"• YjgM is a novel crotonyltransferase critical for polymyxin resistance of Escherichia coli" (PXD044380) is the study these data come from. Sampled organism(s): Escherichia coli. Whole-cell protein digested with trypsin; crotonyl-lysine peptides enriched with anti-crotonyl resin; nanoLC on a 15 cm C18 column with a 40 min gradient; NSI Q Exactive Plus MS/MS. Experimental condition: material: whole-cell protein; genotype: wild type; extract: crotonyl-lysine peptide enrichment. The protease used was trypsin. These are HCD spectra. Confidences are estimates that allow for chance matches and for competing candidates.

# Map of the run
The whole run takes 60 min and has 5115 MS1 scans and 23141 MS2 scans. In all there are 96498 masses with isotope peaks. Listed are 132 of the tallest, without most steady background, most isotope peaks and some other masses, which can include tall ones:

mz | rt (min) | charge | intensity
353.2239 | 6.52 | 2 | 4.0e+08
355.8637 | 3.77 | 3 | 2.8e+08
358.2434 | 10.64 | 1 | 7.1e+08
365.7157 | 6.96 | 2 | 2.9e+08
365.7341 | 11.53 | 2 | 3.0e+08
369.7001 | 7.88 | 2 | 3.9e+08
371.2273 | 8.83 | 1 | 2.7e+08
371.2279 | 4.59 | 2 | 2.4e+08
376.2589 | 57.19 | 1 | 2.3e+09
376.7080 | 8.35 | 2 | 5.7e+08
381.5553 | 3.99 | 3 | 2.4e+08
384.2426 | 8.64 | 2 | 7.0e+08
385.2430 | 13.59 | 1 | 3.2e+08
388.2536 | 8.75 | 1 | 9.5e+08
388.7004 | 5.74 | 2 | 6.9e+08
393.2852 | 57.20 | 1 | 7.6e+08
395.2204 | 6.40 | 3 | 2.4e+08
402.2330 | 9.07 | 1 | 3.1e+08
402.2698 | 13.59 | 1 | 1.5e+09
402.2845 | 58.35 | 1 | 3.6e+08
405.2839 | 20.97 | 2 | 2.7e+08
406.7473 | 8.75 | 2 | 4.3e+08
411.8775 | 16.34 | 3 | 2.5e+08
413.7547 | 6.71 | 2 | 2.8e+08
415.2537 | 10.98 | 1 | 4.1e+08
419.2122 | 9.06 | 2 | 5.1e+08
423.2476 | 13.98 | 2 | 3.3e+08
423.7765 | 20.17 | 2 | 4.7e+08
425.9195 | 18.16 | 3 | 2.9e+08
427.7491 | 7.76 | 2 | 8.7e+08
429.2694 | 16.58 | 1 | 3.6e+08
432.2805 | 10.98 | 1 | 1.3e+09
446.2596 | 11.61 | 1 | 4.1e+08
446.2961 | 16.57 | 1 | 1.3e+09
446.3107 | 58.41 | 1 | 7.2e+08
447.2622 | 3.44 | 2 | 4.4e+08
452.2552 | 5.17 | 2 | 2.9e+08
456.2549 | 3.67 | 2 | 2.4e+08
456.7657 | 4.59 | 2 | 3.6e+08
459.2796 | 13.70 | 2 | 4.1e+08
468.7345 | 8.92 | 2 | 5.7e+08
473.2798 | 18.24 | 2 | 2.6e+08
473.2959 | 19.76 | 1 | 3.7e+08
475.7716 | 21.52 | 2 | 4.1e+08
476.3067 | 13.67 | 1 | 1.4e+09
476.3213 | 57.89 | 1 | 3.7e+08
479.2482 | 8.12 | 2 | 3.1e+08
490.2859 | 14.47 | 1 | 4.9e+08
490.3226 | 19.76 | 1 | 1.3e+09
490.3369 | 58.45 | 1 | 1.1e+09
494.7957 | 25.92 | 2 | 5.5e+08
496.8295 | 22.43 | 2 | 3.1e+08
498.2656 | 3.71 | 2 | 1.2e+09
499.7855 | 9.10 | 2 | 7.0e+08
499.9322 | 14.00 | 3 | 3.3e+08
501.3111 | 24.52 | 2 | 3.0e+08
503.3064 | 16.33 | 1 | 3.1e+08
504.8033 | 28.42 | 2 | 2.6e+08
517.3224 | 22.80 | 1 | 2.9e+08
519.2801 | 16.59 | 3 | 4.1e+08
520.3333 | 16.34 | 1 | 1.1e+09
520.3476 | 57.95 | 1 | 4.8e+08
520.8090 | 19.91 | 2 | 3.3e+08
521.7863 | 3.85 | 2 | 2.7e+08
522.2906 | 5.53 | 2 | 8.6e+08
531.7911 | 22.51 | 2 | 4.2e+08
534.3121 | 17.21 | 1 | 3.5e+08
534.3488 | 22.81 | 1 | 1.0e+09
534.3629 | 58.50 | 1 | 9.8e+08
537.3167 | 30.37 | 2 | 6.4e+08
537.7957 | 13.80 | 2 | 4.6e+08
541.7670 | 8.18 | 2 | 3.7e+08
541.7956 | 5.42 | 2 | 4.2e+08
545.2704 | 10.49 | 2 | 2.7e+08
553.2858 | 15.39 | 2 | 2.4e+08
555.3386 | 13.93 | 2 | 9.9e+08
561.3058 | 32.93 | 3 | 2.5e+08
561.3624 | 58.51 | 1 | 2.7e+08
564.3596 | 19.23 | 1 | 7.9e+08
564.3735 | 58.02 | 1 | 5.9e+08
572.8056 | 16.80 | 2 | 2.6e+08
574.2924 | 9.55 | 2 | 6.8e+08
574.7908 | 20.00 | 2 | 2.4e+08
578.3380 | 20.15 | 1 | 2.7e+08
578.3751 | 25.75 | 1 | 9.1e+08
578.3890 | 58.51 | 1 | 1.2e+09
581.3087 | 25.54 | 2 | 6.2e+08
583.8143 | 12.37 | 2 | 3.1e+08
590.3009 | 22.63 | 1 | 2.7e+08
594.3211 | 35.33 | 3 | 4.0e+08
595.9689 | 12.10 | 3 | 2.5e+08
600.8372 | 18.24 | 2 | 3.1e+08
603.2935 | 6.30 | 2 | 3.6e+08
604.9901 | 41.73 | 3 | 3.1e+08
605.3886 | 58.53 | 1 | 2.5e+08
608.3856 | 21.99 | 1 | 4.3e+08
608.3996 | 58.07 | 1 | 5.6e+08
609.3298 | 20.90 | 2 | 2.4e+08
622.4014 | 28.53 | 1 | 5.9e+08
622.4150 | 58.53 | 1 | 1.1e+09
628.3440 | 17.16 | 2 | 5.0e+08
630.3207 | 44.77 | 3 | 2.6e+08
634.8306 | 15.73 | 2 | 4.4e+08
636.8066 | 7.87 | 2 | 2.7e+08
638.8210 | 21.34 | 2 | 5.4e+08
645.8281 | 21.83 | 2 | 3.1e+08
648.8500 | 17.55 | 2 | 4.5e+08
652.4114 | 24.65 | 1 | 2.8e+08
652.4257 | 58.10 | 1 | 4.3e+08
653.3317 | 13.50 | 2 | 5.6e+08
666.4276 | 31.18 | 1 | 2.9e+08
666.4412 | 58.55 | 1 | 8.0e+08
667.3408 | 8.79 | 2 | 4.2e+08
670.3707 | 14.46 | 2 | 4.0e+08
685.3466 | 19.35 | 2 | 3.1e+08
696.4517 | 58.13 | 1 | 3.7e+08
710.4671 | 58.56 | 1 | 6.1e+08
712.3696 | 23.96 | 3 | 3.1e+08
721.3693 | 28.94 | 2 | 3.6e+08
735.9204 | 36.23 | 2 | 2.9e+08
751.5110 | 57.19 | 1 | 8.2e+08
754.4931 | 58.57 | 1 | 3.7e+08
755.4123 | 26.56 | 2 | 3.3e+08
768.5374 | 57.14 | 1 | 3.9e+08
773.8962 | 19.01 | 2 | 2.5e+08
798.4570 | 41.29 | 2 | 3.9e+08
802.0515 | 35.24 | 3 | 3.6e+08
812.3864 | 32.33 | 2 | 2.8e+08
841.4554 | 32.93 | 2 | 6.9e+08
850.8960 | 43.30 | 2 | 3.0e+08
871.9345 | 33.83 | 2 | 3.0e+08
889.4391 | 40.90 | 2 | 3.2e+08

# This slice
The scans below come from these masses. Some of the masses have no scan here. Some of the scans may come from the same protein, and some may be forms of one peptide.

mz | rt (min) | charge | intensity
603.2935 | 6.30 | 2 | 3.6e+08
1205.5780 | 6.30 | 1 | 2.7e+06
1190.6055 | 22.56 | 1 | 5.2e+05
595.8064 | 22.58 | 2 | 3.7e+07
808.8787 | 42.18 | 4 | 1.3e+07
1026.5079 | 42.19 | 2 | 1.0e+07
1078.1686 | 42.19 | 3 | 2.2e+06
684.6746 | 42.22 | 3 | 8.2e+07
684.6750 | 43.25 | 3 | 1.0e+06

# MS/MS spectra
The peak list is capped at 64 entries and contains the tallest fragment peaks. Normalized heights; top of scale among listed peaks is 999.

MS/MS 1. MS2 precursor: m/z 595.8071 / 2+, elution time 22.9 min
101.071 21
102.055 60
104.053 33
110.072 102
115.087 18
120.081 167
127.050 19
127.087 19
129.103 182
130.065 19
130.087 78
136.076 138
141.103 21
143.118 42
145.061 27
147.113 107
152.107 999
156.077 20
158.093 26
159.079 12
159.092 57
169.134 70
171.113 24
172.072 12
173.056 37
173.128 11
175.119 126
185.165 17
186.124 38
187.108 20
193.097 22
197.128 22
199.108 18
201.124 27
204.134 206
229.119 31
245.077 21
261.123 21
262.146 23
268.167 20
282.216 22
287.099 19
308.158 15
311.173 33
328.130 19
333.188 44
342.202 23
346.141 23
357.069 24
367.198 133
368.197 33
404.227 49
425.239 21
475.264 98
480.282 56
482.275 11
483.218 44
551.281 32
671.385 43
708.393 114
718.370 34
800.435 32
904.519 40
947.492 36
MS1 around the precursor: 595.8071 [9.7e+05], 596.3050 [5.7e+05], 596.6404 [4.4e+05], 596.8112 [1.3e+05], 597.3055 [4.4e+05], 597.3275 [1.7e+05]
Proposed peptide: DGNK(cr)LDLYGK
Probability correct: 99%
From: Outer membrane porin C (ompC, P06996) (or a close relative)
Ion assignments: 129.103 is y1-H2O, 130.087 is y1-NH3, 136.076 is immonium Y, 145.061 is a2, 147.113 is y1, 173.056 is b2, 186.124 is y2-H2O, 187.108 is y2-NH3, 204.134 is y2, 287.099 is b3, 342.202 is int(LDL), 367.198 is y3, 425.239 is int(K(cr)LD), 480.282 is y4, 483.218 is b4, 708.393 is y6, 904.519 is y7

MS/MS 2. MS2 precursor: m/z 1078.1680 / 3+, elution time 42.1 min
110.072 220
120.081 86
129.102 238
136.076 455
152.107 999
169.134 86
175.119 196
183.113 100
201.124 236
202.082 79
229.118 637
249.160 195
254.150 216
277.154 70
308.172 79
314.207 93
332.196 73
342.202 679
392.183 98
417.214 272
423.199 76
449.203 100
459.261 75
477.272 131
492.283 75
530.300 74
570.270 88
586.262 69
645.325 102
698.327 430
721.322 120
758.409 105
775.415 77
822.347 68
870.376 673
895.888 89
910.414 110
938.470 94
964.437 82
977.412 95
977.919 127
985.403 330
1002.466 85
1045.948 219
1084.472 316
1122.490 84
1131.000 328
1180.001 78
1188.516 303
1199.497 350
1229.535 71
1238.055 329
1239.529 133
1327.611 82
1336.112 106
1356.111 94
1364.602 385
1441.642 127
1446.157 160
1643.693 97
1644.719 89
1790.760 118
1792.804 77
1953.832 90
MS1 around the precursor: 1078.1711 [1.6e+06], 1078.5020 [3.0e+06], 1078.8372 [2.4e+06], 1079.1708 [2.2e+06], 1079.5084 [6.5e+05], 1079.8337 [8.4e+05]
Proposed peptide: LDLYGK(cr)VDGLHYFSDNKDVDGDQTYMR
Probability correct: 99%
From: Outer membrane porin C (ompC, P06996)
Ion assignments: 110.072 is immonium H, 120.081 is immonium F, 136.076 is immonium Y, 175.119 is y1, 201.124 is a2, 229.118 is b2, 249.160 is int(LY-CO), 254.150 is int(GK(cr)), 277.154 is int(LY), 308.172 is int(GLH), 314.207 is a3, 342.202 is b3, 392.183 is int(DLY), 417.214 is int(YGK(cr)), 423.199 is int(DGLH), 449.203 is int(DLYG), 530.300 is int(LYGK(cr)), 570.270 is y4, 698.327 is y5, 721.322 is y12 2+, 758.409 is b6, 822.347 is y14 2+, 870.376 is y7, 895.888 is y15 2+, 964.437 is y24 3+, 977.412 is y16 2+, 977.919 is y16 2+ M+1, 985.403 is y8, 1045.948 is y17 2+, 1084.472 is y9, 1122.490 is y19-NH3 2+, 1131.000 is y19 2+, 1180.001 is y20-NH3 2+, 1188.516 is y20 2+, 1199.497 is y10, 1229.535 is y21-NH3 2+, 1238.055 is y21 2+, 1327.611 is y11, 1336.112 is y22 2+, 1356.111 is y23-NH3 2+, 1364.602 is y23 2+, 1441.642 is y12, 1446.157 is y24 2+, 1643.693 is y14, 1790.760 is y15, 1953.832 is y16

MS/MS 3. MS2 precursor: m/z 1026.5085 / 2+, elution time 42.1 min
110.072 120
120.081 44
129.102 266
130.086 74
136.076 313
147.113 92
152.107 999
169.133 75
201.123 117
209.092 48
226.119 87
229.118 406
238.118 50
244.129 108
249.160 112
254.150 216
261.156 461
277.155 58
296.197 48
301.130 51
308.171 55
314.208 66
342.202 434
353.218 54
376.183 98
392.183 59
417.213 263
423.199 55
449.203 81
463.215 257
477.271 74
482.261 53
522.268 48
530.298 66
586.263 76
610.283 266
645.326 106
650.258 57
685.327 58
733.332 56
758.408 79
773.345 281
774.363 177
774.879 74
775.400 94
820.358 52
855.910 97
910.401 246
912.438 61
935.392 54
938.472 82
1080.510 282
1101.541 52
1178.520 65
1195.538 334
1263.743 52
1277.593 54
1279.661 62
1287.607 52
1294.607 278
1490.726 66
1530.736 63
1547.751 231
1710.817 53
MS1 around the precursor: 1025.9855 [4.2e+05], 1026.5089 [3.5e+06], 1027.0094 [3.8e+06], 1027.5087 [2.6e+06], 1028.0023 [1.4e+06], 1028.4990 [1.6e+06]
Compared with scan 2, the neutral mass is about 1180.48 Da lighter. Recurring here: that scan's b2, b3 and b6. Shifted by that mass, divided by the ion's charge: that scan's y12 to 261.156 (y2 here), y14 to 463.215 (y4 here), y15 to 610.283 (y5 here), y16 to 773.345 (y6 here), y24 2+ to 855.910 (y14 2+ here).
Proposed peptide: LDLYGK(cr)VDGLHYFSDNK
Probability correct: 99%
From: Outer membrane porin C (ompC, P06996)
Ion assignments: 110.072 is immonium H, 120.081 is immonium F, 129.102 is y1-H2O, 130.086 is y1-NH3, 136.076 is immonium Y, 147.113 is y1, 201.123 is a2, 229.118 is b2, 244.129 is y2-NH3, 249.160 is int(LY-CO), 254.150 is int(GK(cr)), 261.156 is y2, 277.155 is int(LY), 296.197 is int(K(cr)V), 301.130 is int(HY), 308.171 is int(GLH), 314.208 is a3, 342.202 is b3, 353.218 is int(GK(cr)V), 376.183 is y3, 392.183 is int(DLY), 417.213 is int(YGK(cr)), 423.199 is int(DGLH), 449.203 is int(DLYG), 463.215 is y4, 530.298 is int(LYGK(cr)), 610.283 is y5, 758.408 is b6, 773.345 is y6, 855.910 is y14 2+, 910.401 is y7, 1080.510 is y9, 1178.520 is y10-NH3, 1195.538 is y10, 1279.661 is b11, 1294.607 is y11, 1490.726 is y12, 1547.751 is y13, 1710.817 is y14

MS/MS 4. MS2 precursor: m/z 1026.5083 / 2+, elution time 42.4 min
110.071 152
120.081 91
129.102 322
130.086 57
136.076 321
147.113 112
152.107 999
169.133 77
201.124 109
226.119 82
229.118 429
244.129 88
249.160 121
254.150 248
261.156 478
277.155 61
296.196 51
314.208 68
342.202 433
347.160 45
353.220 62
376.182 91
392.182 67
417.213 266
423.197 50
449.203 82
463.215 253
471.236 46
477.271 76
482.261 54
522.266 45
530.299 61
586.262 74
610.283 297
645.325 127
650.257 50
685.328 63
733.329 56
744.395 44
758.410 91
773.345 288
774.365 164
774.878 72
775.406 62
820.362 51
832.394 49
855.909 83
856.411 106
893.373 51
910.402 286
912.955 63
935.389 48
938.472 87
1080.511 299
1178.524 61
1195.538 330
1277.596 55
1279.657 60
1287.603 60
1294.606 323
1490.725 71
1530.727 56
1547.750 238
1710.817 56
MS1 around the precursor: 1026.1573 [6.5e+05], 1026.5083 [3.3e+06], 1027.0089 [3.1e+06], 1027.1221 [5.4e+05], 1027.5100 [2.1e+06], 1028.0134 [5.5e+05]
The same precursor as scan 3 and at about the same time. Recurring here: that scan's y7, y9, y10, y11, y12, y13, y14 and y14 2+.
Proposed peptide: LDLYGK(cr)VDGLHYFSDNK
Probability correct: 99%
From: Outer membrane porin C (ompC, P06996)
Ion assignments: 110.071 is immonium H, 120.081 is immonium F, 129.102 is y1-H2O, 130.086 is y1-NH3, 136.076 is immonium Y, 147.113 is y1, 201.124 is a2, 229.118 is b2, 244.129 is y2-NH3, 249.160 is int(LY-CO), 254.150 is int(GK(cr)), 261.156 is y2, 277.155 is int(LY), 296.196 is int(K(cr)V), 314.208 is a3, 342.202 is b3, 353.220 is int(GK(cr)V), 376.182 is y3, 392.182 is int(DLY), 417.213 is int(YGK(cr)), 423.197 is int(DGLH), 449.203 is int(DLYG), 463.215 is y4, 471.236 is int(GLHY), 530.299 is int(LYGK(cr)), 610.283 is y5, 758.410 is b6, 773.345 is y6, 855.909 is y14 2+, 856.411 is y14 2+ M+1, 893.373 is y7-NH3, 910.402 is y7, 1080.511 is y9, 1195.538 is y10, 1279.657 is b11, 1294.606 is y11, 1490.725 is y12, 1530.727 is y13-NH3, 1547.750 is y13, 1710.817 is y14

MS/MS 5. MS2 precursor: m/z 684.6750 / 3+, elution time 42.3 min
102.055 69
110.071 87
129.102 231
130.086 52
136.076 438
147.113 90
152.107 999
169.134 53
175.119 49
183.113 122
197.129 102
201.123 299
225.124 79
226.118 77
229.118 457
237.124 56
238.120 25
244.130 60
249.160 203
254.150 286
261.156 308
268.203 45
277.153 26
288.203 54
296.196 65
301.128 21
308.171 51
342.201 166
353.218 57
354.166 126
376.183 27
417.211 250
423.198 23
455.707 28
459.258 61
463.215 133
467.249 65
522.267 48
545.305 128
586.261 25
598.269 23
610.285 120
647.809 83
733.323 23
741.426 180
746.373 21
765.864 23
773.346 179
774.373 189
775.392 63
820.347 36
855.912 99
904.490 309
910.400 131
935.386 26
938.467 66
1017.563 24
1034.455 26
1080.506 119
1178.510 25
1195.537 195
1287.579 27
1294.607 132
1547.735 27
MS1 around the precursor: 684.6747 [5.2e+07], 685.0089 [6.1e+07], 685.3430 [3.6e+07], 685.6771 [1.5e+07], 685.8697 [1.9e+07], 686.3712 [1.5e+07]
The same neutral mass as scan 3, at another charge and at about the same time. Recurring here: scan 3's y5, y6, y7, y9, y10, y11, y13 and y14 2+.
Proposed peptide: LDLYGK(cr)VDGLHYFSDNK
Probability correct: 99%
From: Outer membrane porin C (ompC, P06996)
Ion assignments: 110.071 is immonium H, 129.102 is y1-H2O, 130.086 is y1-NH3, 136.076 is immonium Y, 147.113 is y1, 201.123 is a2, 229.118 is b2, 244.130 is y2-NH3, 249.160 is int(LY-CO), 254.150 is int(GK(cr)), 261.156 is y2, 268.203 is int(K(cr)V-CO), 277.153 is int(LY), 296.196 is int(K(cr)V), 301.128 is int(HY), 308.171 is int(GLH), 342.201 is b3, 353.218 is int(GK(cr)V), 376.183 is y3, 417.211 is int(YGK(cr)), 423.198 is int(DGLH), 455.707 is y7 2+, 463.215 is y4, 598.269 is y10 2+, 610.285 is y5, 647.809 is y11 2+, 765.864 is y13-NH3 2+, 773.346 is y6, 774.373 is y13 2+, 855.912 is y14 2+, 910.400 is y7, 1080.506 is y9, 1178.510 is y10-NH3, 1195.537 is y10, 1294.607 is y11, 1547.735 is y13

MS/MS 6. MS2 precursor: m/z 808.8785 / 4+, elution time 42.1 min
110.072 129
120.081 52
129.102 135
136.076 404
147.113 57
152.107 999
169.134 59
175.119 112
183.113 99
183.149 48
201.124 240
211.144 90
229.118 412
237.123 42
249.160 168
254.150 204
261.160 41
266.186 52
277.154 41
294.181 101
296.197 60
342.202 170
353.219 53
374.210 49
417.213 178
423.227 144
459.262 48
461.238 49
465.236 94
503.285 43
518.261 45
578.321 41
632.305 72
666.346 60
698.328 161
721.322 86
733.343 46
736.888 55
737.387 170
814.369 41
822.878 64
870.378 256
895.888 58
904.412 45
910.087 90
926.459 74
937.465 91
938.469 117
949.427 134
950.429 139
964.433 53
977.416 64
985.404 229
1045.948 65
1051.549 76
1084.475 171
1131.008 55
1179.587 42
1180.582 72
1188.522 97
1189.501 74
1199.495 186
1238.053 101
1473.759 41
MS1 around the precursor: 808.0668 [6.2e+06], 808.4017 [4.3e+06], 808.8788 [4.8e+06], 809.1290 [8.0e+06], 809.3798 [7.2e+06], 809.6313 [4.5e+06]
Same neutral mass as scan 2, in a different charge state and at about the same time. Recurring here: scan 2's y12 2+, y15 2+, y16 2+, y17 2+, y19 2+, y20 2+, y21 2+ and y24 3+.
Proposed peptide: LDLYGK(cr)VDGLHYFSDNKDVDGDQTYMR
Probability correct: 99%
From: Outer membrane porin C (ompC, P06996)
Ion assignments: 110.072 is immonium H, 120.081 is immonium F, 136.076 is immonium Y, 175.119 is y1, 201.124 is a2, 229.118 is b2, 249.160 is int(LY-CO), 254.150 is int(GK(cr)), 277.154 is int(LY), 296.197 is int(K(cr)V), 342.202 is b3, 353.219 is int(GK(cr)V), 417.213 is int(YGK(cr)), 698.328 is y5, 721.322 is y12 2+, 870.378 is y7, 895.888 is y15 2+, 910.087 is y23 3+, 964.433 is y24 3+, 977.416 is y16 2+, 985.404 is y8, 1045.948 is y17 2+, 1084.475 is y9, 1131.008 is y19 2+, 1188.522 is y20 2+, 1199.495 is y10, 1238.053 is y21 2+

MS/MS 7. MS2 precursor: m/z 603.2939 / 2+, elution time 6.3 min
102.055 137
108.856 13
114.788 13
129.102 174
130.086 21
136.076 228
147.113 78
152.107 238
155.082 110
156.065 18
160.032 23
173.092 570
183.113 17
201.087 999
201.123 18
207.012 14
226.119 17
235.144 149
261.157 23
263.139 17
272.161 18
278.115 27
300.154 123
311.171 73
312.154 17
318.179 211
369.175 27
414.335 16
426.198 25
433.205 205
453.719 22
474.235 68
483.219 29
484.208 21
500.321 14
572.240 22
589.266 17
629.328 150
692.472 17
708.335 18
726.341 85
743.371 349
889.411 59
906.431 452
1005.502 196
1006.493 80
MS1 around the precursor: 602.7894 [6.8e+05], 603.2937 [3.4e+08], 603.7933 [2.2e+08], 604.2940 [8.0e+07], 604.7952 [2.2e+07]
Proposed peptide: AEVYNK(cr)DGNK
Probability correct: 90%
From: Outer membrane porin C (ompC, P06996) (or a close relative)
Ion assignments: 102.055 is immonium E, 129.102 is y1-H2O, 130.086 is y1-NH3, 136.076 is immonium Y, 147.113 is y1, 173.092 is a2, 201.087 is b2, 235.144 is int(VY-CO), 261.157 is y2, 263.139 is int(VY), 272.161 is a3, 278.115 is int(YN), 300.154 is b3, 311.171 is int(NK(cr)), 312.154 is int(K(cr)D), 318.179 is y3, 369.175 is int(K(cr)DG), 426.198 is int(NK(cr)D), 433.205 is y4, 453.719 is y7 2+, 474.235 is int(YNK(cr)), 483.219 is int(NK(cr)DG), 589.266 is int(YNK(cr)D), 629.328 is y5, 726.341 is y6-NH3, 743.371 is y6, 889.411 is y7-NH3, 906.431 is y7, 1005.502 is y8

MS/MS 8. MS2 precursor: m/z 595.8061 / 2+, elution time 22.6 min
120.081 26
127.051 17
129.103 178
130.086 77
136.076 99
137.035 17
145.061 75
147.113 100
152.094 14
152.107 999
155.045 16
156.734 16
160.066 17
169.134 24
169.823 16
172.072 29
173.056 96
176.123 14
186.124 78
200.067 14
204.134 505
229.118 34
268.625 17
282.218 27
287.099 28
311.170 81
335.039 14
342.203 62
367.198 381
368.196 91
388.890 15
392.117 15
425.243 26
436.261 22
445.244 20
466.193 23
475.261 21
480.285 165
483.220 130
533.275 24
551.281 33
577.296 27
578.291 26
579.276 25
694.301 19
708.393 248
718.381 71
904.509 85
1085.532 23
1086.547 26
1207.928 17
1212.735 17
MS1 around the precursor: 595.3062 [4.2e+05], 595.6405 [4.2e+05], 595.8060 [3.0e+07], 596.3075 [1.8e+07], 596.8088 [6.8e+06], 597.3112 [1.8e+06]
Same precursor as scan 1 and at about the same time. Recurring here: that scan's b3, b4, y1, y2, y3, y4, y6 and y7.
Proposed peptide: DGNK(cr)LDLYGK
Probability correct: 99%
From: Outer membrane porin C (ompC, P06996) (or a close relative)
Ion assignments: 129.103 is y1-H2O, 130.086 is y1-NH3, 136.076 is immonium Y, 145.061 is a2, 147.113 is y1, 155.045 is b2-H2O, 172.072 is int(GN), 173.056 is b2, 186.124 is y2-H2O, 204.134 is y2, 229.118 is int(LD), 287.099 is b3, 311.170 is int(NK(cr)), 342.203 is int(LDL), 367.198 is y3, 368.196 is int(GNK(cr)), 425.243 is int(K(cr)LD), 466.193 is b4-NH3, 480.285 is y4, 483.220 is b4, 577.296 is y5-H2O, 578.291 is b5-H2O, 579.276 is b5-NH3, 694.301 is b6-NH3, 708.393 is y6, 904.509 is y7

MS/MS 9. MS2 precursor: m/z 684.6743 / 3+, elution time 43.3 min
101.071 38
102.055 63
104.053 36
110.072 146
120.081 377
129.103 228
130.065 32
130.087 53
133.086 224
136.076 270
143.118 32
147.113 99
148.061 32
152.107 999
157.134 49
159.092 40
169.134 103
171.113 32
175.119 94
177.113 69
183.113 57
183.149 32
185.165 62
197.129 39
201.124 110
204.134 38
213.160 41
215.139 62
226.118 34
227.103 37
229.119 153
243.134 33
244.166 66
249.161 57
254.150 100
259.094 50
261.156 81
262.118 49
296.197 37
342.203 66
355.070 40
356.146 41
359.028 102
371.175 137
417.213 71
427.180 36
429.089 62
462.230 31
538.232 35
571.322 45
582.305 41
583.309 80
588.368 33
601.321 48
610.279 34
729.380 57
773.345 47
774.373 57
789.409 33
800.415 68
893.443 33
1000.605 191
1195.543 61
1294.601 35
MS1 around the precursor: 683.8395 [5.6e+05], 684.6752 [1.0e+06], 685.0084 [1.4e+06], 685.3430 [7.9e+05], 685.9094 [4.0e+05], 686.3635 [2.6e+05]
Same neutral mass as scan 4, at another charge. Shared peaks include scan 4's b2, b3, y1, y2, y5, y6, y10 and y11.
Proposed peptide: LDLYGK(cr)VDGLHYFSDNK
Probability correct: 99%
From: Outer membrane porin C (ompC, P06996)
Ion assignments: 110.072 is immonium H, 120.081 is immonium F, 129.103 is y1-H2O, 130.087 is y1-NH3, 136.076 is immonium Y, 147.113 is y1, 201.124 is a2, 229.119 is b2, 261.156 is y2, 342.203 is b3, 417.213 is int(YGK(cr)), 610.279 is y5, 773.345 is y6, 774.373 is y13 2+, 1195.543 is y10, 1294.601 is y11

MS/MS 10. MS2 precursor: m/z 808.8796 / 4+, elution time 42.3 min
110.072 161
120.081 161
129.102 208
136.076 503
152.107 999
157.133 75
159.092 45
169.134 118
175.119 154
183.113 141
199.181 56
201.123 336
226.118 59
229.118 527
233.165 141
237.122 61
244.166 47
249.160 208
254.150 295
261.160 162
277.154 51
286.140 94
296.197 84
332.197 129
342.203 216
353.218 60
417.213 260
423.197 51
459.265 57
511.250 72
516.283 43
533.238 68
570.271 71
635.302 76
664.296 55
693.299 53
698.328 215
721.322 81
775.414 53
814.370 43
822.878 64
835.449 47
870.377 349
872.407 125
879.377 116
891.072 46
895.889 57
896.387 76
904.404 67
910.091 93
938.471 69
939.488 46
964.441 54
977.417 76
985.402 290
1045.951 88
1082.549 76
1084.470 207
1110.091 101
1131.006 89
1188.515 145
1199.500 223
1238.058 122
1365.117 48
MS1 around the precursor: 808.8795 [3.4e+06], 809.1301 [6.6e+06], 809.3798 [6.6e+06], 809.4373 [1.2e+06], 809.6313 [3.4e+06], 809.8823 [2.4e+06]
Same precursor as scan 6 and at about the same time. The peaks in common include that scan's y15 2+, y16 2+, y17 2+, y19 2+, y20 2+, y21 2+, y23 3+ and y24 3+.
Proposed peptide: LDLYGK(cr)VDGLHYFSDNKDVDGDQTYMR
Probability correct: 99%
From: Outer membrane porin C (ompC, P06996)
Ion assignments: 110.072 is immonium H, 120.081 is immonium F, 136.076 is immonium Y, 175.119 is y1, 201.123 is a2, 229.118 is b2, 249.160 is int(LY-CO), 254.150 is int(GK(cr)), 277.154 is int(LY), 286.140 is int(DGL), 296.197 is int(K(cr)V), 342.203 is b3, 353.218 is int(GK(cr)V), 417.213 is int(YGK(cr)), 423.197 is int(DGLH), 516.283 is int(YGK(cr)V), 570.271 is y4, 664.296 is y11 2+, 698.328 is y5, 721.322 is y12 2+, 870.377 is y7, 891.072 is y22 3+, 895.889 is y15 2+, 896.387 is y15 2+ M+1, 910.091 is y23 3+, 964.441 is y24 3+, 977.417 is y16 2+, 985.402 is y8, 1045.951 is y17 2+, 1084.470 is y9, 1131.006 is y19 2+, 1188.515 is y20 2+, 1199.500 is y10, 1238.058 is y21 2+

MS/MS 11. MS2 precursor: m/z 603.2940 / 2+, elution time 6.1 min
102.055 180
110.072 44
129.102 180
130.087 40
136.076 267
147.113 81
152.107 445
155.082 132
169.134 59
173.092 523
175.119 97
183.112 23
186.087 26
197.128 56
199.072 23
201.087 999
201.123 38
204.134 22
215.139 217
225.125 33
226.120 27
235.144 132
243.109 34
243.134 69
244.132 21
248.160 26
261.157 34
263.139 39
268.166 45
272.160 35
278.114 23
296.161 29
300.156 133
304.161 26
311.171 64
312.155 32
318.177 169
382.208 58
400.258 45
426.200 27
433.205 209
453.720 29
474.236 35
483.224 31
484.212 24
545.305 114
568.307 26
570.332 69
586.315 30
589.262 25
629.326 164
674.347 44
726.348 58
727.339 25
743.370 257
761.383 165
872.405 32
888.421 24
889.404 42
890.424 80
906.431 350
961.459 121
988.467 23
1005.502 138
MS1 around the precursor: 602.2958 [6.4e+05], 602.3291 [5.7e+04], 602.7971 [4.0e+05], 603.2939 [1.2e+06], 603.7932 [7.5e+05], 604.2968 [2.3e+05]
Same precursor as scan 7 and at about the same time. The peaks in common include scan 7's y2, y3, y4, y5, y6, y7, y7 2+ and y8.
Proposed peptide: AEVYNK(cr)DGNK
Probability correct: 90%
From: Outer membrane porin C (ompC, P06996) (or a close relative)
Ion assignments: 102.055 is immonium E, 129.102 is y1-H2O, 130.087 is y1-NH3, 136.076 is immonium Y, 147.113 is y1, 173.092 is a2, 201.087 is b2, 235.144 is int(VY-CO), 244.132 is y2-NH3, 261.157 is y2, 263.139 is int(VY), 272.160 is a3, 278.114 is int(YN), 300.156 is b3, 311.171 is int(NK(cr)), 312.155 is int(K(cr)D), 318.177 is y3, 426.200 is int(NK(cr)D), 433.205 is y4, 453.720 is y7 2+, 474.236 is int(YNK(cr)), 589.262 is int(YNK(cr)D), 629.326 is y5, 726.348 is y6-NH3, 743.370 is y6, 889.404 is y7-NH3, 906.431 is y7, 988.467 is y8-NH3, 1005.502 is y8

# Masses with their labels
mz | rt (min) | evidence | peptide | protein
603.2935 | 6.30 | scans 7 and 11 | AEVYNK(cr)DGNK | ompC (or a close relative)
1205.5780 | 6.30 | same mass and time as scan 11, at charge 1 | AEVYNK(cr)DGNK | ompC (or a close relative)
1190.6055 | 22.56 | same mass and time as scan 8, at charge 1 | DGNK(cr)LDLYGK | ompC (or a close relative)
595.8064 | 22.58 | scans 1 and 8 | DGNK(cr)LDLYGK | ompC (or a close relative)
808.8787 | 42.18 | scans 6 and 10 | LDLYGK(cr)VDGLHYFSDNKDVDGDQTYMR | ompC
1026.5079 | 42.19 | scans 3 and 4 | LDLYGK(cr)VDGLHYFSDNK | ompC
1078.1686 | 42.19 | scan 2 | LDLYGK(cr)VDGLHYFSDNKDVDGDQTYMR | ompC
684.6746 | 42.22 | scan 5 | LDLYGK(cr)VDGLHYFSDNK | ompC
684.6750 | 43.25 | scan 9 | LDLYGK(cr)VDGLHYFSDNK | ompC

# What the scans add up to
- Scans 1, 2, 3, 4, 5, 6, 7, 8, 9, 10 and 11: 4 peptides of Outer membrane porin C (ompC, P06996). These scans cover residues 22-58 of its 367 residues. 2 of the peptides could also come from a close relative.